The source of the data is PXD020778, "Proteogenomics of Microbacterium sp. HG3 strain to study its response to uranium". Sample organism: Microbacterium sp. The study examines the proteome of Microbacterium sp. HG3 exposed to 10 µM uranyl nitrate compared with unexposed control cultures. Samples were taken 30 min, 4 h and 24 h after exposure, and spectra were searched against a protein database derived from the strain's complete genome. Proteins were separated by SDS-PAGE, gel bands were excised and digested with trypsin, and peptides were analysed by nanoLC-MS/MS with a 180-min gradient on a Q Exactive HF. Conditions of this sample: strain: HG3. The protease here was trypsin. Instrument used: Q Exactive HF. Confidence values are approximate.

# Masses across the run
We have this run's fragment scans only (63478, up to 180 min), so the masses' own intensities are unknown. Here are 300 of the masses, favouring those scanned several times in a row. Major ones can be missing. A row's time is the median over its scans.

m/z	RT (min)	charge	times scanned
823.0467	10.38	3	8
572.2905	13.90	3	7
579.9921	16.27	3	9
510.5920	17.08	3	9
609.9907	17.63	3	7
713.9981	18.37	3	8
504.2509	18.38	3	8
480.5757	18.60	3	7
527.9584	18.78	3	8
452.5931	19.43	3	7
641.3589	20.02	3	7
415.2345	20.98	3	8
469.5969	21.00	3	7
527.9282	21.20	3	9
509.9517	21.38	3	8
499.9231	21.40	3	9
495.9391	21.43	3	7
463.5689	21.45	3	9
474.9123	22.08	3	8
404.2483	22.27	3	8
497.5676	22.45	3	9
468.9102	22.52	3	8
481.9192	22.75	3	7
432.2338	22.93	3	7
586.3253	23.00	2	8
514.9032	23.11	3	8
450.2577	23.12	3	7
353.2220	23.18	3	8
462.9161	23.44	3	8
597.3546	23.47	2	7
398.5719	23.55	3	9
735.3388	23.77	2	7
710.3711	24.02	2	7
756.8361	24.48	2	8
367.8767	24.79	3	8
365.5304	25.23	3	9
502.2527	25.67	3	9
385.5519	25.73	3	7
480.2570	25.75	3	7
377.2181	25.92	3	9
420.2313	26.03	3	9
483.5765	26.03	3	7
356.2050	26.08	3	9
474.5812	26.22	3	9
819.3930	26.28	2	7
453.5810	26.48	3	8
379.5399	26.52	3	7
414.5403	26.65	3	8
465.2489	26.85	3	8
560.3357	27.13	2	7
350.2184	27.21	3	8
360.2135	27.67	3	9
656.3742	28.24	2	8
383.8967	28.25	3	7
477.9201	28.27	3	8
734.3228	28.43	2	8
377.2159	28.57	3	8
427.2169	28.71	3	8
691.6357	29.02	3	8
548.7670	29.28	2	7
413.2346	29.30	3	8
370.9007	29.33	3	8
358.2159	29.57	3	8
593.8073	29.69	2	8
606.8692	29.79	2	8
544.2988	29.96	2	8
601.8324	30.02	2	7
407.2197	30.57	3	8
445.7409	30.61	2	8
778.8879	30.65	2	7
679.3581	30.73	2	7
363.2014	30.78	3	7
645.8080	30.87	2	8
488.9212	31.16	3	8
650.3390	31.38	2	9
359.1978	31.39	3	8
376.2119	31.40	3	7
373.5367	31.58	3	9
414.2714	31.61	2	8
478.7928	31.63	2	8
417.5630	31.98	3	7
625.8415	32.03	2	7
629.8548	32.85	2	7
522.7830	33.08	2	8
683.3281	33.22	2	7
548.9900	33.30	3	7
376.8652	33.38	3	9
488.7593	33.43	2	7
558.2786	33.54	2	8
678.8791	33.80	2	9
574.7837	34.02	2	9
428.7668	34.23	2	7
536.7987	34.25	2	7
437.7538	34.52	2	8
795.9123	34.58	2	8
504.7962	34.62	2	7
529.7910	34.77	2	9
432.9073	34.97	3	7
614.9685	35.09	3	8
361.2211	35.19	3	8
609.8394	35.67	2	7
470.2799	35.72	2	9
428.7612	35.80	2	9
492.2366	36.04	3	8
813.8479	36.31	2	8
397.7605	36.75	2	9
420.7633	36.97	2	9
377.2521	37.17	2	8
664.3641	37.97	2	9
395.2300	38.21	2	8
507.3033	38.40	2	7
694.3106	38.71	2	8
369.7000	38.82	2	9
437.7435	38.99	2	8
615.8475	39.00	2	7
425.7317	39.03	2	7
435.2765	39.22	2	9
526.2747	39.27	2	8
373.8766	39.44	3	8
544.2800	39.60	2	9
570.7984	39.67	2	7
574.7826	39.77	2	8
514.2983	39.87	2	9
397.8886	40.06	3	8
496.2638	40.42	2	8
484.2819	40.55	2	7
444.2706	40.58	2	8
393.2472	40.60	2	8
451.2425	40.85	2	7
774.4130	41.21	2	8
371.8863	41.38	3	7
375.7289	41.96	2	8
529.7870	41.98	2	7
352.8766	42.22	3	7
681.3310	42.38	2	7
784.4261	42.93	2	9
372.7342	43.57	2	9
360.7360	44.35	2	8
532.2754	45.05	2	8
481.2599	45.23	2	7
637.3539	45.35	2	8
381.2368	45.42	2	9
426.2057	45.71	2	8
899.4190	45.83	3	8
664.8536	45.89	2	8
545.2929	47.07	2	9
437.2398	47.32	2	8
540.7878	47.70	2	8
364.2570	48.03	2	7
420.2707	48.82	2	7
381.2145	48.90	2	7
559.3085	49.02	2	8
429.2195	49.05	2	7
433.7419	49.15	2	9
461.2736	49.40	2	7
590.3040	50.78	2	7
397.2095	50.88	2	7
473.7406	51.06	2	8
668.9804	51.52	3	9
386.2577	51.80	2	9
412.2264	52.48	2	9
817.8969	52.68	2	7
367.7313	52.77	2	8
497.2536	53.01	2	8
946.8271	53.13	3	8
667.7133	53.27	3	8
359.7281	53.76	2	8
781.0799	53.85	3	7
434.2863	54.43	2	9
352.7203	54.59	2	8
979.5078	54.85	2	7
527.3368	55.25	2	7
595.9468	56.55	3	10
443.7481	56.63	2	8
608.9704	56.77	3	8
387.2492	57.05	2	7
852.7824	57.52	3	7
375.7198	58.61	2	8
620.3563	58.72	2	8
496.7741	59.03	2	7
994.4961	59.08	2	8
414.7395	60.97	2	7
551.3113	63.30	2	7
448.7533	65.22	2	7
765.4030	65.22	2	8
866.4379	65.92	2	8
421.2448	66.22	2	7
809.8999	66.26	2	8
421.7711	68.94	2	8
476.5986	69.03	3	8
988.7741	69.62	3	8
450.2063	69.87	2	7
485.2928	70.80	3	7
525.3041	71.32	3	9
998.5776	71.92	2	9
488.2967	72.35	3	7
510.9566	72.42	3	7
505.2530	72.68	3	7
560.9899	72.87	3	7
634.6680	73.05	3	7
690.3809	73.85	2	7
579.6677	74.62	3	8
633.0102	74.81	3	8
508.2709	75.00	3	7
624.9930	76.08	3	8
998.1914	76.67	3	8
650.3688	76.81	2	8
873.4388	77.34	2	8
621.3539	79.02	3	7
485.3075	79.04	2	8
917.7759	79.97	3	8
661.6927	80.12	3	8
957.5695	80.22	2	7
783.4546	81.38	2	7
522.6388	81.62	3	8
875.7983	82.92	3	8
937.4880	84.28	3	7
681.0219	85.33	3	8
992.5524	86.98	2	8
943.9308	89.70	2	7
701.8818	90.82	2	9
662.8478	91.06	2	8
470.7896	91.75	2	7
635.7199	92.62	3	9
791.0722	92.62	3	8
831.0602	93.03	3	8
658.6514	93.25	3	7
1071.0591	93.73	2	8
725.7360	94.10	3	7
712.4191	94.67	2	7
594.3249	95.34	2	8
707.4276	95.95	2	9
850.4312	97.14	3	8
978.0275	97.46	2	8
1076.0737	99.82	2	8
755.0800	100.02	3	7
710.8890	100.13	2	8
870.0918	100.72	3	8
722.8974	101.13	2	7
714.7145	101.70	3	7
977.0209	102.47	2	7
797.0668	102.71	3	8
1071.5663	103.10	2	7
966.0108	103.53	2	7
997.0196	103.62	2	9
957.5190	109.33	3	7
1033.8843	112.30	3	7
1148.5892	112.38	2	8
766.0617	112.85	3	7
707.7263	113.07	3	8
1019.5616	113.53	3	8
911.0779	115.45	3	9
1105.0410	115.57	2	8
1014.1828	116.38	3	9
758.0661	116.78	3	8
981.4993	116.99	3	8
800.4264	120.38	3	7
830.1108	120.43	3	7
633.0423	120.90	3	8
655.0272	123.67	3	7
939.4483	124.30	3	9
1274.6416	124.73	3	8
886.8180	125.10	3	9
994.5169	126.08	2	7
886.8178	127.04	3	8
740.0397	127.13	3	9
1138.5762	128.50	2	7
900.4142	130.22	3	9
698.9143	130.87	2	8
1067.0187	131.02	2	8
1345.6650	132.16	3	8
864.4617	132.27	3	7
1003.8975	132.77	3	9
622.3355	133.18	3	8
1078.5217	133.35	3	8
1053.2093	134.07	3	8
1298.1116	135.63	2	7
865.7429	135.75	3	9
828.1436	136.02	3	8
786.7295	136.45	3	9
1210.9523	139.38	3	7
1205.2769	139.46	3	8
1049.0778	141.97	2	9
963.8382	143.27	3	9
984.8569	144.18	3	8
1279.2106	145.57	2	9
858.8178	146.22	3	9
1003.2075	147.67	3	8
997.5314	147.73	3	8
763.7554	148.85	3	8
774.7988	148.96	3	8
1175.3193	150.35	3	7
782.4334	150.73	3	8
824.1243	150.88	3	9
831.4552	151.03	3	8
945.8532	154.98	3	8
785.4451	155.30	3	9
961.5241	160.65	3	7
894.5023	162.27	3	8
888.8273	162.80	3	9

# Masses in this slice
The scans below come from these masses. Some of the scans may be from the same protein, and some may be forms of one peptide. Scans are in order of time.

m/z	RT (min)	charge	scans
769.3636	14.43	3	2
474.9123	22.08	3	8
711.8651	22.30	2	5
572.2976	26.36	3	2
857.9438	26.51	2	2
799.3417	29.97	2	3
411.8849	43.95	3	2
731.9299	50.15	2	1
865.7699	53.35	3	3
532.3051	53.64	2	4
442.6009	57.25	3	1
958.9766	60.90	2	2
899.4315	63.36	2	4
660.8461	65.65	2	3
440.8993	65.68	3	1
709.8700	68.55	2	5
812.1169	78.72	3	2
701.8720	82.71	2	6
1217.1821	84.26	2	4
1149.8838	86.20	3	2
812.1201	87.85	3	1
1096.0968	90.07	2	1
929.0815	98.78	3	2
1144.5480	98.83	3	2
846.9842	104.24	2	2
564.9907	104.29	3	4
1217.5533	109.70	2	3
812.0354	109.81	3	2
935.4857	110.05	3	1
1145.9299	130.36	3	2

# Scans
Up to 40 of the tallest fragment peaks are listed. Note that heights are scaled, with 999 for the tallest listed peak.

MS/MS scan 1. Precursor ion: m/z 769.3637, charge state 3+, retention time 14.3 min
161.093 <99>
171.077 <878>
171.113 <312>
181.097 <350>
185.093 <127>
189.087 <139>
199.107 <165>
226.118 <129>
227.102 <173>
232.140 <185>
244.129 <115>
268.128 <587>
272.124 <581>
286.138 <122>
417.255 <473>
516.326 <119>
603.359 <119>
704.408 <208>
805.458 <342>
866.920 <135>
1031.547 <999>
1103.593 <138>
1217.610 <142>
Assigned peaks: 232.140 = y2 +GR, 417.255 = y4 +GK, 516.326 = y5 +V, 603.359 = y6 +S, 704.408 = y7 +T, 805.458 = y8 +T, 1031.547 = y10 +PE, 1217.610 = y12 +DA, 189.087 = b2 +ST, 171.077 = b2-H2O, 272.124 = b3-H2O, 161.093 = a2, 171.113 = internal TP-CO, 181.097 = internal TP-H2O, 185.093 = internal SP, 199.107 = internal TP, 226.118 = internal SVG-H2O, 227.102 = internal PE, 244.129 = internal SVG, 268.128 = internal PTS-H2O, 286.138 = internal PTS
Likeliest peptide: STTPTSPSTNDDAPETTSVGKGR
How sure: strong

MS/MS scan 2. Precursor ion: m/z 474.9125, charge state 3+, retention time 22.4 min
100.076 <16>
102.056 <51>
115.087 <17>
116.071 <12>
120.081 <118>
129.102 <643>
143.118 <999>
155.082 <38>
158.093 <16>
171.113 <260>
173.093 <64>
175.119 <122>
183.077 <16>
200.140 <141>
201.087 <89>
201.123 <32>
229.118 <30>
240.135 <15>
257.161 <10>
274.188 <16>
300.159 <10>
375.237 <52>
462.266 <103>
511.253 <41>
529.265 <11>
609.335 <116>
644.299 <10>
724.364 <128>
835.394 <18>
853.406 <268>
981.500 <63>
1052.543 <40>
Assigned peaks: 175.119 = y1 +R, 274.188 = y2 +V, 375.237 = y3 +T, 462.266 = y4 +S, 609.335 = y5 +F, 724.364 = y6 +D, 853.406 = y7 +E, 981.500 = y8 +K, 1052.543 = y9 +A, 171.113 = b2 +AV, 300.159 = b3 +E, 158.093 = y1-NH3, 257.161 = y2-NH3, 835.394 = y7-H2O, 143.118 = a2, 173.093 = internal EA-CO, 183.077 = internal EA-H2O, 200.140 = internal AK, 201.087 = internal EA, 201.123 = internal TV, 229.118 = internal VE, 102.056 = Imm-E, 120.081 = Imm-F
Likeliest peptide: AVEAAKEDFSTVR
How sure: very strong
From: Ribosome recycling factor (frr, A0ACD4B1T8, Microbacterium maritypicum)

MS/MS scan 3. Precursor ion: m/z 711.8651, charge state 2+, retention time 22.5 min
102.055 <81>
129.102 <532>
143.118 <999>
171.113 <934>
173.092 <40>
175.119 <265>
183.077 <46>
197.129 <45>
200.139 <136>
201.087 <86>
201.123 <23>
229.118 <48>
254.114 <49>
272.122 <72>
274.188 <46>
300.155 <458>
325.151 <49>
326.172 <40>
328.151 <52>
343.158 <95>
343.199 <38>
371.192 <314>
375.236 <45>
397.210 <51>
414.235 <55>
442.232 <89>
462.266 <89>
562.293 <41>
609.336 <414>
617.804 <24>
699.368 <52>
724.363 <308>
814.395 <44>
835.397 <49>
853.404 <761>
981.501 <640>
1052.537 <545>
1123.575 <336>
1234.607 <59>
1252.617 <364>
Same neutral mass as scan 2, in a different charge state and at about the same time. Shared peaks include that scan's y2, y3, y4, y5, y6, y7, y8 and y9.
Assigned peaks: 175.119 = y1 +R, 274.188 = y2 +V, 375.236 = y3 +T, 462.266 = y4 +S, 609.336 = y5 +F, 724.363 = y6 +D, 853.404 = y7 +E, 981.501 = y8 +K, 1052.537 = y9 +A, 1123.575 = y10 +A, 562.293 = y10++, 1252.617 = y11 +E, 171.113 = b2 +AV, 300.155 = b3 +E, 371.192 = b4 +A, 442.232 = b5 +A, 699.368 = b7 +KE, 814.395 = b8 +D, 835.397 = y7-H2O, 1234.607 = y11-H2O, 617.804 = y11-H2O++, 143.118 = a2, 343.199 = a4, 414.235 = a5, 173.092 = internal EA-CO, 183.077 = internal EA-H2O, 200.139 = internal AK, 201.087 = internal EA, 201.123 = internal TV, 229.118 = internal VE, 254.114 = internal EAA-H2O, 272.122 = internal EAA, 102.055 = Imm-E
Likeliest peptide: AVEAAKEDFSTVR
How sure: very strong
From: Ribosome recycling factor (frr, A0ACD4B1T8, Microbacterium maritypicum)

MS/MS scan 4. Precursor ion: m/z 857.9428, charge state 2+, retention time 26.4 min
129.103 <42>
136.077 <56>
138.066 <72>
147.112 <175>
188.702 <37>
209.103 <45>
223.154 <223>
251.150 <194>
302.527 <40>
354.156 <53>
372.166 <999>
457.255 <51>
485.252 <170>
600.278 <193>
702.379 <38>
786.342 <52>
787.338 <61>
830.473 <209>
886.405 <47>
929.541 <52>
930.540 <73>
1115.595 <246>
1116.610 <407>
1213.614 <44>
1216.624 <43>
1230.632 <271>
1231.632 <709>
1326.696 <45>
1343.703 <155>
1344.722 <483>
Assigned peaks: 147.112 = y1 +K, 830.473 = y7, 929.541 = y8 +V, 1115.595 = y10 +GE, 1230.632 = y11 +D, 1343.703 = y12 +I, 372.166 = b3 +YAH, 485.252 = b4 +I, 600.278 = b5 +D, 786.342 = b7 +GE, 129.103 = y1-H2O, 1213.614 = y11-NH3, 1326.696 = y12-NH3, 354.156 = b3-H2O, 457.255 = a4, 209.103 = internal AH, 223.154 = internal HI-CO, 251.150 = internal HI, 136.077 = Imm-Y
Likeliest peptide: YAHIDGEVPRTESLK
How sure: strong

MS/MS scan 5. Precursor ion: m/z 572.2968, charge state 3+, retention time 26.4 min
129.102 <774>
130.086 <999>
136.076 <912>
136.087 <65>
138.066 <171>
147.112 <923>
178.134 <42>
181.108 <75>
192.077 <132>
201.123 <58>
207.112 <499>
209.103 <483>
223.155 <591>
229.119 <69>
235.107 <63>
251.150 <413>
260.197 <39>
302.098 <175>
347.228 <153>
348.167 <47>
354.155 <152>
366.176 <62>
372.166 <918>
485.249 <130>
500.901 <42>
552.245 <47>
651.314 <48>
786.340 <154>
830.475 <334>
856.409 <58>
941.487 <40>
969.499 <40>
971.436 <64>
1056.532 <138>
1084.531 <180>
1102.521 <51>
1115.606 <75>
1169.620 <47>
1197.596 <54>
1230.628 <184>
The same neutral mass as scan 4, in a different charge state and at about the same time. Shared peaks include that scan's b3, b4, b7, y1, y7, y10 and y11.
Assigned peaks: 147.112 = y1 +K, 260.197 = y2 +L, 347.228 = y3 +S, 830.475 = y7, 1115.606 = y10 +GEV, 1230.628 = y11 +D, 235.107 = b2 +YA, 372.166 = b3 +H, 485.249 = b4 +I, 786.340 = b7 +DGE, 129.102 = y1-H2O, 130.086 = y1-NH3, 354.155 = b3-H2O, 207.112 = a2, 181.108 = internal AH-CO, 201.123 = internal SL, 209.103 = internal AH, 223.155 = internal HI-CO, 229.119 = internal ID, 251.150 = internal HI, 302.098 = internal DGE, 366.176 = internal HID, 136.076 = Imm-Y
Likeliest peptide: YAHIDGEVPRTESLK
How sure: very strong

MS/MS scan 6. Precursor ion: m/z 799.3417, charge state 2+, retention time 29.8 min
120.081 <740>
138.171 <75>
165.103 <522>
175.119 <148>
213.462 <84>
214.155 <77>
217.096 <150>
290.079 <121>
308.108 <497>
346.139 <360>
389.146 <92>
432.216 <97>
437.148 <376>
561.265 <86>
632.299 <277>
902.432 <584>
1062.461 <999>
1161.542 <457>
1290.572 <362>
Assigned peaks: 175.119 = y1 +R, 432.216 = y3 +QE, 561.265 = y4 +E, 632.299 = y5 +A, 902.432 = y8 +GNV, 1062.461 = y9 +C(cam), 1290.572 = y11 +EV, 308.108 = b2 +FC(cam), 437.148 = b3 +E, 290.079 = internal C(cam)E, 389.146 = internal C(cam)EV, 120.081 = Imm-F
Likeliest peptide: FC(cam)EVC(cam)GNVAEQER
How sure: very strong
From: Recombination mediator RecR (recR, A0ACD4B3I4, Microbacterium maritypicum)

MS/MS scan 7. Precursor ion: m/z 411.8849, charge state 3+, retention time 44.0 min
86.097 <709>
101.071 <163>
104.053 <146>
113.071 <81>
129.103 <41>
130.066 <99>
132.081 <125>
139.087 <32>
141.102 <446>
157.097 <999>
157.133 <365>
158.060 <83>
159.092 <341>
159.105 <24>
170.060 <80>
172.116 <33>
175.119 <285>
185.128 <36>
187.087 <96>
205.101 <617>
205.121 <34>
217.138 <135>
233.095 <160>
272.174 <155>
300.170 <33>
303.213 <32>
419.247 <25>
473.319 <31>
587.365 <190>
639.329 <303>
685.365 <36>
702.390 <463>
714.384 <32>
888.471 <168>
Assigned peaks: 175.119 = y1 +R, 303.213 = y2 +K, 473.319 = y4 +GL, 587.365 = y5 +N, 702.390 = y6 +D, 888.471 = y7 +W, 233.095 = b2 +TM, 685.365 = y6-NH3, 205.101 = a2, 272.174 = internal LW-CO, 300.170 = internal LW, 86.097 = Imm-L/I, 104.053 = Imm-M, 159.092 = Imm-W
Likeliest peptide: TMLWDNGLKR
How sure: very strong

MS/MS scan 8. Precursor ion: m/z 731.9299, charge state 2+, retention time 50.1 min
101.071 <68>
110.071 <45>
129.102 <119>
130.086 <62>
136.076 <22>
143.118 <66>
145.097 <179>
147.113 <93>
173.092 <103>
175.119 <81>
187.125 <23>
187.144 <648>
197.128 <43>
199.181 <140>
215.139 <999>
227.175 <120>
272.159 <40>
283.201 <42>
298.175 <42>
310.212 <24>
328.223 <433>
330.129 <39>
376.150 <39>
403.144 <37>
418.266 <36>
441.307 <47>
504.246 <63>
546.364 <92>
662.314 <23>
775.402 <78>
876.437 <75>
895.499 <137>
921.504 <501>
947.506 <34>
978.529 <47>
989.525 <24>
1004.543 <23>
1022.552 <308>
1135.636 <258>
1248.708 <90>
Assigned peaks: 147.113 = y1 +K, 418.266 = y4 +SAL, 546.364 = y5 +K, 921.504 = y8 +PYD, 1022.552 = y9 +T, 1135.636 = y10 +I, 215.139 = b2 +TL, 328.223 = b3 +I, 441.307 = b4 +I, 129.102 = y1-H2O, 130.086 = y1-NH3, 1004.543 = y9-H2O, 197.128 = b2-H2O, 310.212 = b3-H2O, 187.144 = a2, 199.181 = internal LI-CO, 227.175 = internal LI, 272.159 = internal SAL, 376.150 = internal PYD, 504.246 = internal PYDK, 662.314 = internal PYDKSA, 136.076 = Imm-Y
Likeliest peptide: TLIITPYDKSALK
How sure: very strong
From: Ribosome recycling factor (frr, A0ACD4B1T8, Microbacterium maritypicum)

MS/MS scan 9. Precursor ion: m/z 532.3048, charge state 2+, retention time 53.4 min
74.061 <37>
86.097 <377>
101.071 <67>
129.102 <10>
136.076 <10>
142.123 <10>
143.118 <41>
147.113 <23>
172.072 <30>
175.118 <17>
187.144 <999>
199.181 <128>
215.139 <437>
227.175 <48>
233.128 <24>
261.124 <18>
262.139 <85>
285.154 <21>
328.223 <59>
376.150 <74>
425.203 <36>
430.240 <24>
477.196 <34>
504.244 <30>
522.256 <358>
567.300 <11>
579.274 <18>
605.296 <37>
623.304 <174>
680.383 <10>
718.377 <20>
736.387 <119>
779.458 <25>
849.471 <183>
Compared with scan 8, this peptide measures about 399.25 Da lighter. The peaks in common include that scan's b2, b3 and y1. Moved by the same mass: scan 8's y8 to 522.256 (y4 here), y9 to 623.304 (y5 here), y10 to 736.387 (y6 here).
Assigned peaks: 147.113 = y1 +K, 262.139 = y2 +D, 425.203 = y3 +Y, 522.256 = y4 +P, 623.304 = y5 +T, 736.387 = y6 +I, 849.471 = y7 +I, 215.139 = b2 +TL, 328.223 = b3 +I, 129.102 = y1-H2O, 504.244 = y4-H2O, 605.296 = y5-H2O, 718.377 = y6-H2O, 74.061 = a1, 187.144 = a2, 199.181 = internal LI-CO, 227.175 = internal LI, 233.128 = internal PY-CO, 261.124 = internal PY, 376.150 = internal PYD, 477.196 = internal TPYD, 86.097 = Imm-L/I, 136.076 = Imm-Y
Likeliest peptide: TLIITPYDK
How sure: very strong
From: Ribosome recycling factor (frr, A0ACD4B1T8, Microbacterium maritypicum)

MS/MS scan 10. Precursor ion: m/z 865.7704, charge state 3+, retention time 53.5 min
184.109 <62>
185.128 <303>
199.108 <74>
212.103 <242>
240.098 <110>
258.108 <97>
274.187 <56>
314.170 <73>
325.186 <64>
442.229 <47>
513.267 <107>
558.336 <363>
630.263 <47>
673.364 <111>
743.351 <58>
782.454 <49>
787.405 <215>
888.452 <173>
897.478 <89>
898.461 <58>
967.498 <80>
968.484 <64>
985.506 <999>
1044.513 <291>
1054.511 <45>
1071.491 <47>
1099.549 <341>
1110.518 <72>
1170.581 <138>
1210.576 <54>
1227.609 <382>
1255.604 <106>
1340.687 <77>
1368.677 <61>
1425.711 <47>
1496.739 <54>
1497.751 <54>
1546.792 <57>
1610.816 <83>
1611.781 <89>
Assigned peaks: 274.187 = y2 +VR, 558.336 = y5 +GNL, 673.364 = y6 +D, 787.405 = y7 +N, 888.452 = y8 +T, 985.506 = y9 +P, 1099.549 = y10 +N, 1170.581 = y11 +A, 1227.609 = y12 +G, 1340.687 = y13 +L, 185.128 = b2 +AI, 314.170 = b3 +E, 442.229 = b4 +Q, 513.267 = b5 +A, 782.454 = b7 +IR, 897.478 = b8 +D, 1044.513 = b9 +M(ox), 1255.604 = b11 +PN, 1425.711 = b13 +LG, 1496.739 = b14 +A, 967.498 = y9-H2O, 968.484 = y9-NH3, 1210.576 = y12-NH3, 1546.792 = b15-CH4SO, 184.109 = internal PN-CO, 199.108 = internal PT, 212.103 = internal PN, 240.098 = internal EQ-H2O, 258.108 = internal EQ, 325.186 = internal PNL, 1497.751 = b14 isotope
Likeliest peptide: AIEQAIRDM(ox)PNLGANPTNDGNLVR
How sure: very strong
From: Ribosome recycling factor (frr, A0ACD4B1T8, Microbacterium maritypicum)

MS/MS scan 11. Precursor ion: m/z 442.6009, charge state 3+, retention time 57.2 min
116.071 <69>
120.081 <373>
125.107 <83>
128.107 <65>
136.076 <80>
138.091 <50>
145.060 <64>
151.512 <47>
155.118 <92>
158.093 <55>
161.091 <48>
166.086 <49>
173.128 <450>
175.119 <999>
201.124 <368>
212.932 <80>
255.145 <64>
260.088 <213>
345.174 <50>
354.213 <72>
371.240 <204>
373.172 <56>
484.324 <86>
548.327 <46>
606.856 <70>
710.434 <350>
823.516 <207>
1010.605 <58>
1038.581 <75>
Assigned peaks: 175.119 = y1 +R, 371.240 = y3 +PV, 484.324 = y4 +L, 606.856 = y11++, 201.124 = b2 +LS, 373.172 = b4 +GD, 158.093 = y1-NH3, 354.213 = y3-NH3, 710.434 = y6-NH3, 823.516 = y7-NH3, 173.128 = a2, 345.174 = a4, 145.060 = internal SG, 260.088 = internal SGD
Likeliest peptide: LSGDIISRLPVR
How sure: very strong
From: UDP-galactopyranose mutase (MLI01_16910, A0A4Y4B591, Microbacterium maritypicum)

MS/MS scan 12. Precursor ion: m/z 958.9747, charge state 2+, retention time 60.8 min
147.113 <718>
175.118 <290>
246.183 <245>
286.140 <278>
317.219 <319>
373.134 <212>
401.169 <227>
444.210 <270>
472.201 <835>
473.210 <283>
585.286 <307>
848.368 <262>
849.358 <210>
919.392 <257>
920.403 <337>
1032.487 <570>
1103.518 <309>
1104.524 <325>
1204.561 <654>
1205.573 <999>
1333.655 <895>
Assigned peaks: 147.113 = y1 +K, 246.183 = y2 +V, 317.219 = y3 +A, 848.368 = y8, 919.392 = y9 +A, 1032.487 = y10 +L, 1103.518 = y11 +A, 1204.561 = y12 +T, 286.140 = b3 +ADV, 401.169 = b4 +D, 472.201 = b5 +A, 585.286 = b6 +L, 444.210 = a5, 373.134 = internal AGED, 1104.524 = y11 isotope
Likeliest peptide: ADVDALKTALAGEDDDAVK
How sure: very strong

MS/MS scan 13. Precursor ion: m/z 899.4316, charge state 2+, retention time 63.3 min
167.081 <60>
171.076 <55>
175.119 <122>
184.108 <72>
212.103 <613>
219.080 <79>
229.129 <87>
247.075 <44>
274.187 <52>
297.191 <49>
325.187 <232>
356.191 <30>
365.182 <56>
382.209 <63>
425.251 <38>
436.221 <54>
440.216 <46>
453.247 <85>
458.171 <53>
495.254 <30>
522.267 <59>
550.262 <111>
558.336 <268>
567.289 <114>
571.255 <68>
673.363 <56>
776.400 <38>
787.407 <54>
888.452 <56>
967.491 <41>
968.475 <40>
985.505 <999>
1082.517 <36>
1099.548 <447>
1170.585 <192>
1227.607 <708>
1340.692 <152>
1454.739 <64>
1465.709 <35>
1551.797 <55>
Compared with scan 10, the neutral mass is about 797.44 Da lighter. Recurring here: that scan's y6, y7, y8, y9, y10, y11, y12 and y13. Shifted by that mass: scan 10's b9 to 247.075 (b2 here), b11 to 458.171 (b4 here).
Assigned peaks: 175.119 = y1 +R, 274.187 = y2 +V, 558.336 = y5 +GNL, 673.363 = y6 +D, 787.407 = y7 +N, 888.452 = y8 +T, 985.505 = y9 +P, 1099.548 = y10 +N, 1170.585 = y11 +A, 1227.607 = y12 +G, 1340.692 = y13 +L, 1454.739 = y14 +N, 1551.797 = y15 +P, 776.400 = y15++, 247.075 = b2 +DM, 458.171 = b4 +PN, 571.255 = b5 +L, 436.221 = y8-NH3++, 967.491 = y9-H2O, 968.475 = y9-NH3, 1082.517 = y10-NH3, 219.080 = a2, 184.108 = internal PN-CO, 212.103 = internal PN, 325.187 = internal PNL, 356.191 = internal NLGA, 382.209 = internal PNLG, 453.247 = internal PNLGA, 567.289 = internal PNLGAN
Likeliest peptide: DMPNLGANPTNDGNLVR
How sure: very strong
From: Ribosome recycling factor (frr, A0ACD4B1T8, Microbacterium maritypicum)

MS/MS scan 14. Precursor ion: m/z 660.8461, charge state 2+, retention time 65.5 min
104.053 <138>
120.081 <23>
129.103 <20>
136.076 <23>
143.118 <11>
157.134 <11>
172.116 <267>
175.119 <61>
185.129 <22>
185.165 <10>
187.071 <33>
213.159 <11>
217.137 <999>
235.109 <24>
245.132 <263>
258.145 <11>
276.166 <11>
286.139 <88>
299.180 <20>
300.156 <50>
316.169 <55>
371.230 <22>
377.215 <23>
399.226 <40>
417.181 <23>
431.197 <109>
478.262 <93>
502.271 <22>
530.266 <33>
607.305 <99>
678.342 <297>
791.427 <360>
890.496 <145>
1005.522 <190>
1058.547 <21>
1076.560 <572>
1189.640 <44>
Assigned peaks: 175.119 = y1 +R, 276.166 = y2 +T, 377.215 = y3 +T, 478.262 = y4 +T, 607.305 = y5 +E, 678.342 = y6 +A, 791.427 = y7 +L, 890.496 = y8 +V, 1005.522 = y9 +D, 1076.560 = y10 +A, 1189.640 = y11 +I, 245.132 = b2 +MI, 316.169 = b3 +A, 431.197 = b4 +D, 530.266 = b5 +V, 1058.547 = y10-H2O, 217.137 = a2, 502.271 = a5, 157.134 = internal IA-CO, 185.129 = internal IA, 185.165 = internal VL-CO, 187.071 = internal AD, 213.159 = internal VL, 286.139 = internal ADV, 300.156 = internal IAD, 399.226 = internal IADV, 104.053 = Imm-M
Likeliest peptide: MIADVLAETTTR
How sure: very strong
From: Ribosome recycling factor (frr, A0ACD4B1T8, Microbacterium maritypicum)

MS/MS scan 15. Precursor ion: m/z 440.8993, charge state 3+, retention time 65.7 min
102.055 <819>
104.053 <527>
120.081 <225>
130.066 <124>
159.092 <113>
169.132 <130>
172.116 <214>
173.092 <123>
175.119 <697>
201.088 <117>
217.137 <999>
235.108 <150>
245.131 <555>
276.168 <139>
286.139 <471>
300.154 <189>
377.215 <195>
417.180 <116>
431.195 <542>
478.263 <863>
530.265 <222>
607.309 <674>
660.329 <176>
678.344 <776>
Same neutral mass as scan 14, at another charge and at about the same time. Shared peaks include scan 14's b4, b5, y1, y2, y3, y4, y5 and y6.
Assigned peaks: 175.119 = y1 +R, 276.168 = y2 +T, 377.215 = y3 +T, 478.263 = y4 +T, 607.309 = y5 +E, 678.344 = y6 +A, 245.131 = b2 +MI, 431.195 = b4 +AD, 530.265 = b5 +V, 660.329 = y6-H2O, 217.137 = a2, 173.092 = internal AE-CO, 201.088 = internal AE, 286.139 = internal ADV, 300.154 = internal IAD, 102.055 = Imm-E, 104.053 = Imm-M
Likeliest peptide: MIADVLAETTTR
How sure: very strong
From: Ribosome recycling factor (frr, A0ACD4B1T8, Microbacterium maritypicum)

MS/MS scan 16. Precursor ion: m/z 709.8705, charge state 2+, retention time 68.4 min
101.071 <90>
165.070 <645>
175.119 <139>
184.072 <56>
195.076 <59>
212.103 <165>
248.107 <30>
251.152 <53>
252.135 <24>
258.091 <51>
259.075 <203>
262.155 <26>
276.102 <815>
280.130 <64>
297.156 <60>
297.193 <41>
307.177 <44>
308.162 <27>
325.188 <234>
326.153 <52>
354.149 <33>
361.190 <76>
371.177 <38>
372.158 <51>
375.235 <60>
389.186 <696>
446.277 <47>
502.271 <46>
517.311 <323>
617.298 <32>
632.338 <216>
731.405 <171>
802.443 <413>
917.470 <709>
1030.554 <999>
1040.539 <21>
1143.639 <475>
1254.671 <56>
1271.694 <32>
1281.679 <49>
Assigned peaks: 175.119 = y1 +R, 375.235 = y3 +SL, 446.277 = y4 +A, 517.311 = y5 +A, 632.338 = y6 +D, 731.405 = y7 +V, 802.443 = y8 +A, 917.470 = y9 +D, 1030.554 = y10 +L, 1143.639 = y11 +I, 1271.694 = y12 +Q, 276.102 = b2 +M(ox)Q, 389.186 = b3 +I, 502.271 = b4 +L, 617.298 = b5 +D, 308.162 = y6-NH3++, 1254.671 = y12-NH3, 212.103 = b2-CH4SO, 258.091 = b2-H2O, 259.075 = b2-NH3, 325.188 = b3-CH4SO, 371.177 = b3-H2O, 372.158 = b3-NH3, 248.107 = a2, 361.190 = a3, 101.071 = Imm-Q
Likeliest peptide: M(ox)QILDAVDAASLR
How sure: very strong
From: Large ribosomal subunit protein bL19 (rplS, A0A4Y4B2M0, Microbacterium maritypicum)

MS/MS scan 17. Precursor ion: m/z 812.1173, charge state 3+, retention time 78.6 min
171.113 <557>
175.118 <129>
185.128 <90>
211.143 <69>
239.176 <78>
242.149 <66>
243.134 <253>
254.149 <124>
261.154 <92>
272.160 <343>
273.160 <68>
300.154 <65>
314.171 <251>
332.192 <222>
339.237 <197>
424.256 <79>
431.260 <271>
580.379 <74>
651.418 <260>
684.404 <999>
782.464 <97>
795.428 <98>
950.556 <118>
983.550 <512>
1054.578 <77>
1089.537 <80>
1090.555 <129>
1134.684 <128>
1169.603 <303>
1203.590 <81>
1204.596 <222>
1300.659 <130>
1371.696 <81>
Assigned peaks: 261.154 = y2 +NK, 332.192 = y3 +A, 431.260 = y4 +V, 684.404 = y7 +PGV, 983.550 = y10 +GLE, 1054.578 = y11 +A, 1169.603 = y12 +N(deam), 1300.659 = y13 +M, 1371.696 = y14 +A, 171.113 = b2 +VA, 950.556 = b9, 1134.684 = b11 +IA, 795.428 = y8-H2O, 185.128 = internal AI, 211.143 = internal PL, 242.149 = internal QI, 243.134 = internal IE, 254.149 = internal PGV, 300.154 = internal GLE, 314.171 = internal AIE, 339.237 = internal PLK, 424.256 = internal PGVVA, 580.379 = internal PLKQI, 651.418 = internal PLKQIA
Likeliest peptide: VAIEAPLKQIAMN(deam)AGLEPGVVANK
How sure: strong

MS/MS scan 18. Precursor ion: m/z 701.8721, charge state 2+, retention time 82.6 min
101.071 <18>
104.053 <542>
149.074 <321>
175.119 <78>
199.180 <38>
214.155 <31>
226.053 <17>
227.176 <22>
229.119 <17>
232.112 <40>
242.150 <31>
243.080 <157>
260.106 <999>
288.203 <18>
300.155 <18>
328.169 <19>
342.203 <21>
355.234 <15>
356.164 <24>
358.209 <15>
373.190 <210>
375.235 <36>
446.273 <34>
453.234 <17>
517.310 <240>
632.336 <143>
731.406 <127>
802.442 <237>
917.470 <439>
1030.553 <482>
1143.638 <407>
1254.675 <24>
Compared with scan 16, the neutral mass is about 16.00 Da lighter. Shared peaks include that scan's y4, y5, y6, y7, y8, y9, y10 and y11. Moved by the same mass: that scan's b2 to 260.106, b3 to 373.190.
Assigned peaks: 175.119 = y1 +R, 288.203 = y2 +L, 375.235 = y3 +S, 446.273 = y4 +A, 517.310 = y5 +A, 632.336 = y6 +D, 731.406 = y7 +V, 802.442 = y8 +A, 917.470 = y9 +D, 1030.553 = y10 +L, 1143.638 = y11 +I, 260.106 = b2 +MQ, 373.190 = b3 +I, 358.209 = y3-NH3, 1254.675 = y12-NH3, 243.080 = b2-NH3, 356.164 = b3-NH3, 232.112 = a2, 199.180 = internal IL-CO, 214.155 = internal QI-CO, 227.176 = internal IL, 229.119 = internal LD, 242.150 = internal QI, 300.155 = internal LDA, 342.203 = internal ILD, 355.234 = internal QIL, 101.071 = Imm-Q, 104.053 = Imm-M
Likeliest peptide: MQILDAVDAASLR
How sure: very strong
From: Large ribosomal subunit protein bL19 (rplS, A0A4Y4B2M0, Microbacterium maritypicum)

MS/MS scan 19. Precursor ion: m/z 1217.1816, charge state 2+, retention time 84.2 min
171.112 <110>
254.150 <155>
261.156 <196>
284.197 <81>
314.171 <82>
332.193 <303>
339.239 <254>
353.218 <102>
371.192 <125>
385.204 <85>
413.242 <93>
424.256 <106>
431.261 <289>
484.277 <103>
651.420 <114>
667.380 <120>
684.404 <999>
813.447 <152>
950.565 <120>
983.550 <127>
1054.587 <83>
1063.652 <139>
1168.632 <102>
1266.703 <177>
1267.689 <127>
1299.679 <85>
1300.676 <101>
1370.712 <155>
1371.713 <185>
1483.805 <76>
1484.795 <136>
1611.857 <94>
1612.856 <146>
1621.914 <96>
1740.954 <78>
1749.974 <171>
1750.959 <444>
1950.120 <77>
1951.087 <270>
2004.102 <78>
Compared with scan 17, this peptide measures about 0.98 Da lighter. The peaks in common include that scan's b2, b9, y2, y3, y4, y7, y10 and y11. Moved by the same mass: scan 17's y12 to 1168.632, y13 to 1299.679, y14 to 1370.712.
Assigned peaks: 261.156 = y2 +NK, 332.193 = y3 +A, 431.261 = y4 +V, 684.404 = y7 +PGV, 813.447 = y8 +E, 983.550 = y10 +GL, 1054.587 = y11 +A, 1168.632 = y12 +N, 1299.679 = y13 +M, 1370.712 = y14 +A, 1483.805 = y15 +I, 1611.857 = y16 +Q, 171.112 = b2 +VA, 284.197 = b3 +I, 413.242 = b4 +E, 484.277 = b5 +A, 950.565 = b9, 1063.652 = b10 +I, 1749.974 = b17, 667.380 = y7-NH3, 2004.102 = y20-NH3, 254.150 = internal PGV, 314.171 = internal AIE, 339.239 = internal PLK, 353.218 = internal PGVV, 371.192 = internal AGLE, 424.256 = internal PGVVA, 651.420 = internal PLKQIA, 1300.676 = y13 isotope, 1371.713 = y14 isotope, 1612.856 = y16 isotope
Likeliest peptide: VAIEAPLKQIAMNAGLEPGVVANK
How sure: very strong

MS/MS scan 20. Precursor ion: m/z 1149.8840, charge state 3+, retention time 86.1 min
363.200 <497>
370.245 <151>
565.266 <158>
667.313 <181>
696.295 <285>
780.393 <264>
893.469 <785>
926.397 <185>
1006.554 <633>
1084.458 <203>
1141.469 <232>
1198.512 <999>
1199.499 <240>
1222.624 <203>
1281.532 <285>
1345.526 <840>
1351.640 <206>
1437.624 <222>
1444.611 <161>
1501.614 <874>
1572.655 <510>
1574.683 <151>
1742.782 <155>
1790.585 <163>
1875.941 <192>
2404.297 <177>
Assigned peaks: 363.200 = y3 +STR, 565.266 = y5 +SD, 696.295 = y6 +M, 926.397 = y8 +TE, 1084.458 = y10 +GT, 1141.469 = y11 +G, 1198.512 = y12 +G, 1345.526 = y13 +M(ox), 1444.611 = y14 +V, 1501.614 = y15 +G, 1572.655 = y16 +A, 1742.782 = y18 +GL, 667.313 = b6, 780.393 = b7 +L, 893.469 = b8 +L, 1006.554 = b9 +I, 1222.624 = b11 +TD, 1875.941 = b18, 1281.532 = y13-CH4SO, 1437.624 = y15-CH4SO
Likeliest peptide: ALHTEDLLITDESGPIGLAGVM(ox)GGGTTEMSDSTR
How sure: very strong

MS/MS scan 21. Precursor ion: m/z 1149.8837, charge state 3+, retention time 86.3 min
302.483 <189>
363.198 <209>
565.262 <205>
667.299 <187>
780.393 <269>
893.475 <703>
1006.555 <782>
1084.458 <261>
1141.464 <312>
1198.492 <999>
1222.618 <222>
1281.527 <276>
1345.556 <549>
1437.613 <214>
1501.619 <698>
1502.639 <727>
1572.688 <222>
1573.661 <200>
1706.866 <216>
Same precursor as scan 20 and at about the same time. Shared peaks include scan 20's b11, y3, y5, y10, y11, y12, y15 and y16.
Assigned peaks: 363.198 = y3 +STR, 565.262 = y5 +SD, 1084.458 = y10, 1141.464 = y11 +G, 1198.492 = y12 +G, 1345.556 = y13 +M(ox), 1501.619 = y15 +GV, 1572.688 = y16 +A, 667.299 = b6, 780.393 = b7 +L, 893.475 = b8 +L, 1006.555 = b9 +I, 1222.618 = b11 +TD
Likeliest peptide: ALHTEDLLITDESGPIGLAGVM(ox)GGGTTEMSDSTR
How sure: strong

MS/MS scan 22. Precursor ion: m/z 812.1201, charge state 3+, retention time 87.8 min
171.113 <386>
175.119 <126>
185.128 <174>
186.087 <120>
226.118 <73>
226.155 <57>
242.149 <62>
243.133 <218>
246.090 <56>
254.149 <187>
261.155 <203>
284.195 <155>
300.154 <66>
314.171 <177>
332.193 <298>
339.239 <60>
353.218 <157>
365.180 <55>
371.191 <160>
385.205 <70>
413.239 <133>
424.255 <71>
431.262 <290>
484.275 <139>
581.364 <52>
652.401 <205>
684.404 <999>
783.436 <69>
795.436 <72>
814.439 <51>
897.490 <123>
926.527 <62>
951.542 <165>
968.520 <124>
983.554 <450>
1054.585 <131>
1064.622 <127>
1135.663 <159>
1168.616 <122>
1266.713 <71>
The same precursor as scan 17, but 9 min later. A modification may sit on another residue here, which would move the fragments between the two sites. Shared peaks include that scan's b2, y2, y3, y4, y7, y10 and y11.
Assigned peaks: 261.155 = y2 +NK, 332.193 = y3 +A, 431.262 = y4 +V, 684.404 = y7 +PGV, 926.527 = y9 +LE, 983.554 = y10 +G, 1054.585 = y11 +A, 1168.616 = y12 +N, 171.113 = b2 +VA, 284.195 = b3 +I, 413.239 = b4 +E, 484.275 = b5 +A, 951.542 = b9, 1064.622 = b10 +I, 1135.663 = b11 +A, 1266.713 = b12 +M, 795.436 = y8-H2O, 185.128 = internal AI, 186.087 = internal NA, 242.149 = internal AGL, 243.133 = internal IE, 246.090 = internal MN, 254.149 = internal PGV, 300.154 = internal GLE, 314.171 = internal AIE, 339.239 = internal PLK, 353.218 = internal PGVV, 371.191 = internal AGLE, 385.205 = internal AIEA, 424.255 = internal PGVVA, 581.364 = internal PLKQ(deam)I, 652.401 = internal PLKQ(deam)IA
Likeliest peptide: VAIEAPLKQ(deam)IAMNAGLEPGVVANK
How sure: strong

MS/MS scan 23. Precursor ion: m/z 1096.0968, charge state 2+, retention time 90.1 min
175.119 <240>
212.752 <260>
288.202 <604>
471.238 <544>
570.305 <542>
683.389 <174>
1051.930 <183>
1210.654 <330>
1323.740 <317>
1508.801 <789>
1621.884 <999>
Assigned peaks: 175.119 = y1 +R, 288.202 = y2 +L, 1210.654 = y12, 1323.740 = y13 +I, 1508.801 = y16 +GGA, 1621.884 = y17 +L, 471.238 = b4, 570.305 = b5 +V, 683.389 = b6 +L
Likeliest peptide: GLYHVLGGAISPIAGIGPDDLR
How sure: strong
From: Recombination mediator RecR (recR, A0ACD4B3I4, Microbacterium maritypicum)

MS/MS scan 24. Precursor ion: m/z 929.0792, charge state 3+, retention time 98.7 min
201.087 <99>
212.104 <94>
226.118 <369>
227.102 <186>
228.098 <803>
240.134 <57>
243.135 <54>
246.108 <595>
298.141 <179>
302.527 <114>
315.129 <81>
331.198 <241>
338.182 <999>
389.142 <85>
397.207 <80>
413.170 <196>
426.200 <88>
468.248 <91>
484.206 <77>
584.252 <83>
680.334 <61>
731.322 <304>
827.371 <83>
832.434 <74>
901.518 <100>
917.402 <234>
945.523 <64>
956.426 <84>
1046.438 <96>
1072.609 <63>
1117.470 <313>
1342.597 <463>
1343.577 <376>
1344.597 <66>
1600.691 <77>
Assigned peaks: 338.182 = y2 +YR, 584.252 = y4 +MD, 731.322 = y5 +F, 917.402 = y6 +W, 1046.438 = y7 +E, 1117.470 = y8 +A, 1342.597 = y10 +PQ, 1600.691 = y12 +EE, 246.108 = b3 +SSA, 228.098 = b3-H2O, 201.087 = internal EA, 226.118 = internal PQ, 227.102 = internal PE, 243.135 = internal LE, 397.207 = internal IPEG, 413.170 = internal PEGE, 426.200 = internal EPQA, 484.206 = internal EEPQ
Likeliest peptide: SSAIPEGEATLEEEPQAEWFMDYR
How sure: strong

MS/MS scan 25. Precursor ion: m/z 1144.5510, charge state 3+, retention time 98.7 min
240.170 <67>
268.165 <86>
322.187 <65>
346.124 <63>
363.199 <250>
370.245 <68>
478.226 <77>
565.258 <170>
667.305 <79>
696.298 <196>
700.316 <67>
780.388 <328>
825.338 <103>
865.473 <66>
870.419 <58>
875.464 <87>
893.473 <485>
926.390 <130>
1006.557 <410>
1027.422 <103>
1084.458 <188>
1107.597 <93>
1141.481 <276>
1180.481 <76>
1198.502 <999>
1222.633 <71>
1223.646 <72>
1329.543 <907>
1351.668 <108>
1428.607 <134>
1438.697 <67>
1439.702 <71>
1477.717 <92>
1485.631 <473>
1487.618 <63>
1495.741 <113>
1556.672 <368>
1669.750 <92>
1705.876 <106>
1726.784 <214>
Compared with scan 21, this peptide measures about 16.00 Da lighter. Shared peaks include scan 21's b8, b9, b11, y3, y5, y10, y11 and y12. Shifted by that mass: scan 21's y13 to 1329.543, y15 to 1485.631, y16 to 1556.672.
Assigned peaks: 363.199 = y3 +STR, 478.226 = y4 +D, 565.258 = y5 +S, 696.298 = y6 +M, 825.338 = y7 +E, 926.390 = y8 +T, 1084.458 = y10 +GT, 1141.481 = y11 +G, 1198.502 = y12 +G, 1329.543 = y13 +M, 1428.607 = y14 +V, 1485.631 = y15 +G, 1556.672 = y16 +A, 1669.750 = y17 +L, 1726.784 = y18 +G, 322.187 = b3 +ALH, 667.305 = b6 +TED, 780.388 = b7 +L, 893.473 = b8 +L, 1006.557 = b9 +I, 1107.597 = b10 +T, 1222.633 = b11 +D, 1351.668 = b12 +E, 1438.697 = b13 +S, 1495.741 = b14 +G, 1705.876 = b16 +PI, 1477.717 = b30++, 1180.481 = y12-H2O, 875.464 = b8-H2O, 865.473 = a8, 268.165 = internal GPI, 346.124 = internal TED, 1223.646 = b11 isotope, 1439.702 = b13 isotope
Likeliest peptide: ALHTEDLLITDESGPIGLAGVMGGGTTEMSDSTR
How sure: very strong

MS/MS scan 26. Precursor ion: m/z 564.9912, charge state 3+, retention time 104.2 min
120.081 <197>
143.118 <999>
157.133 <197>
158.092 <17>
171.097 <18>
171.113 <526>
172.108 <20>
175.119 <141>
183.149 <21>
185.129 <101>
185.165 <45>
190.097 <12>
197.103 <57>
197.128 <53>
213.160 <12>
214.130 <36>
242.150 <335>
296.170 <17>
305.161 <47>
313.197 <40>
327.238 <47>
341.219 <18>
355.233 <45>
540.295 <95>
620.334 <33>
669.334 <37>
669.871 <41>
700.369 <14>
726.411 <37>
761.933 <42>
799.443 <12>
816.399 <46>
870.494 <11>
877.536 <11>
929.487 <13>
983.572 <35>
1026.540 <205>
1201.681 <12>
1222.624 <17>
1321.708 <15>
Assigned peaks: 175.119 = y1 +R, 540.295 = y4 +AFF, 669.334 = y5 +E, 816.399 = y6 +F, 929.487 = y7 +L, 1026.540 = y8 +P, 620.334 = y10++ +GR, 669.871 = y11++ +V, 726.411 = y12++ +L, 761.933 = y13++ +A, 171.113 = b2 +GI, 242.150 = b3 +A, 355.233 = b4 +L, 158.092 = y1-NH3, 305.161 = y2-NH3, 1222.624 = y10-NH3, 1321.708 = y11-NH3, 143.118 = a2, 327.238 = a4, 157.133 = internal IA-CO, 185.129 = internal IA, 185.165 = internal LV-CO, 213.160 = internal LV, 214.130 = internal GR, 313.197 = internal VGR, 341.219 = internal ALVG, 120.081 = Imm-F
Likeliest peptide: GIALVGRPLFEAFFR
How sure: very strong
From: UDP-galactopyranose mutase (MLI01_16910, A0A4Y4B591, Microbacterium maritypicum)

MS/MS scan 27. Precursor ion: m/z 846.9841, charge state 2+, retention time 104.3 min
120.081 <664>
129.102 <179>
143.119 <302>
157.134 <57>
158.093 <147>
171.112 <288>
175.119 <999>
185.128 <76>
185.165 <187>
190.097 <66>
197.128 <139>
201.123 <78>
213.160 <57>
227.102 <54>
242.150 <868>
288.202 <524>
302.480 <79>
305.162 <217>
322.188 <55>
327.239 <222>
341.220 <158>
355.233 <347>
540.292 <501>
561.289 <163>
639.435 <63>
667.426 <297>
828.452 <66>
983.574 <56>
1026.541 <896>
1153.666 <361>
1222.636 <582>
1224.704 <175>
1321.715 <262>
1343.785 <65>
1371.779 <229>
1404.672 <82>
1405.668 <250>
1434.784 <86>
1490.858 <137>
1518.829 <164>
Same neutral mass as scan 26, at another charge and at about the same time. Recurring here: that scan's b2, b3, b4, y1, y4 and y8.
Assigned peaks: 175.119 = y1 +R, 322.188 = y2 +F, 540.292 = y4 +AF, 1026.541 = y8, 171.112 = b2 +GI, 242.150 = b3 +A, 355.233 = b4 +L, 667.426 = b7 +VGR, 1153.666 = b11, 1224.704 = b12 +A, 1371.779 = b13 +F, 1518.829 = b14 +F, 158.093 = y1-NH3, 305.162 = y2-NH3, 1222.636 = y10-NH3, 1321.715 = y11-NH3, 1434.784 = y12-NH3, 143.119 = a2, 327.239 = a4, 1343.785 = a13, 1490.858 = a14, 157.134 = internal IA-CO, 185.128 = internal IA, 185.165 = internal LV-CO, 213.160 = internal LV, 341.220 = internal ALVG, 120.081 = Imm-F
Likeliest peptide: GIALVGRPLFEAFFR
How sure: very strong
From: UDP-galactopyranose mutase (MLI01_16910, A0A4Y4B591, Microbacterium maritypicum)

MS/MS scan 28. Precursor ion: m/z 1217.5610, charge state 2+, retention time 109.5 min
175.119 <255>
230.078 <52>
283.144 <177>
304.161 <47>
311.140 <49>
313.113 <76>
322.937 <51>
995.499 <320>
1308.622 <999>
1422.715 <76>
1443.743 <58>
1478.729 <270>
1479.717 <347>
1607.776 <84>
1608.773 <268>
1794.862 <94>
Assigned peaks: 175.119 = y1 +R, 304.161 = y2 +E, 995.499 = y8, 1308.622 = y11 +PTD, 1478.729 = y13 +GL, 1607.776 = y14 +E, 311.140 = b2 +YF, 283.144 = a2, 230.078 = internal ND
Likeliest peptide: YFNDTWEGLPTDGYTAWIER
How sure: moderate
Other contenders: YFNDTWEGLPTDGYTAWLER [very weak]
From: UDP-galactopyranose mutase (MLI01_16910, A0A4Y4B591, Microbacterium maritypicum)

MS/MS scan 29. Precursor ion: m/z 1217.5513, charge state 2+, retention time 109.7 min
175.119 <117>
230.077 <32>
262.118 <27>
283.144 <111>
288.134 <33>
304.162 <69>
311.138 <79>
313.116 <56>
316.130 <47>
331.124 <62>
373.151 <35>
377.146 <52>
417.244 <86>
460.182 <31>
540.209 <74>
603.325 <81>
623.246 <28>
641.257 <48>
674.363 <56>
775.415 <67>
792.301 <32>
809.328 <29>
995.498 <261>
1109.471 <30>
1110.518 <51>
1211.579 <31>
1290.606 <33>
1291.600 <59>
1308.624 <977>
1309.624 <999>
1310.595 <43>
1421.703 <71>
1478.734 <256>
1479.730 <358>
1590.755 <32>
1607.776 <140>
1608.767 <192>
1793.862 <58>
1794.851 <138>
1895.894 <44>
Assigned peaks: 175.119 = y1 +R, 304.162 = y2 +E, 417.244 = y3 +I, 603.325 = y4 +W, 674.363 = y5 +A, 775.415 = y6 +T, 995.498 = y8 +GY, 1110.518 = y9 +D, 1211.579 = y10 +T, 1308.624 = y11 +P, 1421.703 = y12 +L, 1478.734 = y13 +G, 1607.776 = y14 +E, 1793.862 = y15 +W, 311.138 = b2 +YF, 540.209 = b4 +ND, 641.257 = b5 +T, 1290.606 = y11-H2O, 1291.600 = y11-NH3, 1590.755 = y14-NH3, 623.246 = b5-H2O, 809.328 = b6-H2O, 1109.471 = b9-NH3, 283.144 = a2, 230.077 = internal ND, 262.118 = internal FN, 288.134 = internal TW, 313.116 = internal NDT-H2O, 316.130 = internal WE, 331.124 = internal NDT, 373.151 = internal WEG, 377.146 = internal FND, 1309.624 = y11 isotope, 1479.730 = y13 isotope, 1608.767 = y14 isotope
Likeliest peptide: YFNDTWEGLPTDGYTAWIER
How sure: strong
Other contenders: YFNDTWEGLPTDGYTAWLER [very weak]
From: UDP-galactopyranose mutase (MLI01_16910, A0A4Y4B591, Microbacterium maritypicum)

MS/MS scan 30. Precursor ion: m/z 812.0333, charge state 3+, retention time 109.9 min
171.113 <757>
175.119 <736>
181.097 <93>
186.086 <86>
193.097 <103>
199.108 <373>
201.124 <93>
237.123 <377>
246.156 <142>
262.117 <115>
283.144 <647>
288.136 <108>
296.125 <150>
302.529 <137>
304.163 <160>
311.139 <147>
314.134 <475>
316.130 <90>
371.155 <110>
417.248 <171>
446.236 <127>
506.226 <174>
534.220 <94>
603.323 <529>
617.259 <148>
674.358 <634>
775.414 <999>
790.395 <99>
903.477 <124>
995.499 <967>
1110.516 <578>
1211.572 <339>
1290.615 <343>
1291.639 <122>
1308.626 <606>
The same neutral mass as scan 29, in a different charge state and at about the same time. The peaks in common include that scan's y3, y4, y5, y6, y8, y9, y10 and y11.
Assigned peaks: 175.119 = y1 +R, 304.163 = y2 +E, 417.248 = y3 +I, 603.323 = y4 +W, 674.358 = y5 +A, 775.414 = y6 +T, 995.499 = y8 +GY, 1110.516 = y9 +D, 1211.572 = y10 +T, 1308.626 = y11 +P, 311.139 = b2 +YF, 1290.615 = y11-H2O, 283.144 = a2, 171.113 = internal GL, 181.097 = internal PT-H2O, 199.108 = internal PT, 262.117 = internal FN, 288.136 = internal TW, 296.125 = internal PTD-H2O, 314.134 = internal PTD, 316.130 = internal WE, 371.155 = internal PTDG, 534.220 = internal PTDGY
Likeliest peptide: YFNDTWEGLPTDGYTAWIER
How sure: moderate
Other contenders: YFNDTWEGLPTDGYTAWLER [very weak]
From: UDP-galactopyranose mutase (MLI01_16910, A0A4Y4B591, Microbacterium maritypicum)

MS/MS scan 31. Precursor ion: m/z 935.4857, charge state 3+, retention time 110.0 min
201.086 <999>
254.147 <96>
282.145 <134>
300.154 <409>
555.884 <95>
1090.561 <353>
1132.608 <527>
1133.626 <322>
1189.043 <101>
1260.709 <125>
Assigned peaks: 1132.608 = y10, 1260.709 = y11 +K, 201.086 = b2 +EA, 300.154 = b3 +V, 282.145 = b3-H2O
Likeliest peptide: EAVVDEAEGADIVM(ox)VKPAMAFLDVLR
How sure: weak
From: Delta-aminolevulinic acid dehydratase (hemB, A0AAJ6AP94, Microbacterium maritypicum), if the peptide is right

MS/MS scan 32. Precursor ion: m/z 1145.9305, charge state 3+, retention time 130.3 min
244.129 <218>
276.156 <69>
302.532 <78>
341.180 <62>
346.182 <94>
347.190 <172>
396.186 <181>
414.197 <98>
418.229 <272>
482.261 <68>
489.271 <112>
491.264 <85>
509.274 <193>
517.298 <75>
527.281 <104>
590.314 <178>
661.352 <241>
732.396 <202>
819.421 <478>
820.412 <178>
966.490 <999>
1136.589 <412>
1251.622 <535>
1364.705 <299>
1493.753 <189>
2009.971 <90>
Assigned peaks: 276.156 = y2 +EK, 347.190 = y3 +A, 418.229 = y4 +A, 489.271 = y5 +A, 590.314 = y6 +T, 661.352 = y7 +A, 732.396 = y8 +A, 819.421 = y9 +S, 966.490 = y10 +F, 1136.589 = y12 +GI, 1251.622 = y13 +D, 1364.705 = y14 +L, 1493.753 = y15 +E, 244.129 = b3 +SVG, 414.197 = b5-H2O, 527.281 = b6-H2O
Likeliest peptide: SVGSTLGLDTIALAKVETDAELDGIFSAATAAAEK
How sure: strong

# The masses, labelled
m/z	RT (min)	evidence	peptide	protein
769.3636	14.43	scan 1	STTPTSPSTNDDAPETTSVGKGR	-
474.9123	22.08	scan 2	AVEAAKEDFSTVR	frr
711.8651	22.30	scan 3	AVEAAKEDFSTVR	frr
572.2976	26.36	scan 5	YAHIDGEVPRTESLK	-
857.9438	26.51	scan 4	YAHIDGEVPRTESLK	-
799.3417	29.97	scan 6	FC(cam)EVC(cam)GNVAEQER	recR
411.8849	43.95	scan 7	TMLWDNGLKR	-
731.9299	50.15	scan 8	TLIITPYDKSALK	frr
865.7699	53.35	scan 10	AIEQAIRDM(ox)PNLGANPTNDGNLVR	frr
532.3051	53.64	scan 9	TLIITPYDK	frr
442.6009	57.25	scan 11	LSGDIISRLPVR	UDP-galactopyranose mutase (A0A4Y4B591)
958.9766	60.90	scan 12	ADVDALKTALAGEDDDAVK	-
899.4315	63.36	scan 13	DMPNLGANPTNDGNLVR	frr
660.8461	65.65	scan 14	MIADVLAETTTR	frr
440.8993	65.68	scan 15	MIADVLAETTTR	frr
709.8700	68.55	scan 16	M(ox)QILDAVDAASLR	rplS
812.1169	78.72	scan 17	VAIEAPLKQIAMN(deam)AGLEPGVVANK	-
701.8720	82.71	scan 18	MQILDAVDAASLR	rplS
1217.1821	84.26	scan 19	VAIEAPLKQIAMNAGLEPGVVANK	-
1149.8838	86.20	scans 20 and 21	ALHTEDLLITDESGPIGLAGVM(ox)GGGTTEMSDSTR	-
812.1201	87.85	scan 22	VAIEAPLKQ(deam)IAMNAGLEPGVVANK	-
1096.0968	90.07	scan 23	GLYHVLGGAISPIAGIGPDDLR	recR
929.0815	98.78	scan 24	SSAIPEGEATLEEEPQAEWFMDYR	-
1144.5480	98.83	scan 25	ALHTEDLLITDESGPIGLAGVMGGGTTEMSDSTR	-
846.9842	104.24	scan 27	GIALVGRPLFEAFFR	UDP-galactopyranose mutase (A0A4Y4B591)
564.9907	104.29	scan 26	GIALVGRPLFEAFFR	UDP-galactopyranose mutase (A0A4Y4B591)
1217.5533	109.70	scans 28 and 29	YFNDTWEGLPTDGYTAWIER	UDP-galactopyranose mutase (A0A4Y4B591)
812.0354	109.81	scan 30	YFNDTWEGLPTDGYTAWIER (I or L uncertain)	UDP-galactopyranose mutase (A0A4Y4B591)
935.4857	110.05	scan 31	EAVVDEAEGADIVM(ox)VKPAMAFLDVLR (uncertain)	hemB, if the peptide is right
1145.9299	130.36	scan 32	SVGSTLGLDTIALAKVETDAELDGIFSAATAAAEK	-

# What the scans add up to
- Scans 2, 3, 8, 9, 10, 13, 14 and 15: 6 peptides of Ribosome recycling factor (frr, A0ACD4B1T8, Microbacterium maritypicum). These scans cover residues 1-12, 16-28 and 64-100 of its 184 residues.
- Scans 6 and 23: 2 peptides of Recombination mediator RecR (recR, A0ACD4B3I4, Microbacterium maritypicum). These scans cover residues 55-67 and 101-122 of its 197 residues.
- Scans 11, 26, 27, 28, 29 and 30: 3 peptides of UDP-galactopyranose mutase (MLI01_16910, A0A4Y4B591, Microbacterium maritypicum). These scans cover residues 142-156, 170-181 and 188-207 of its 383 residues.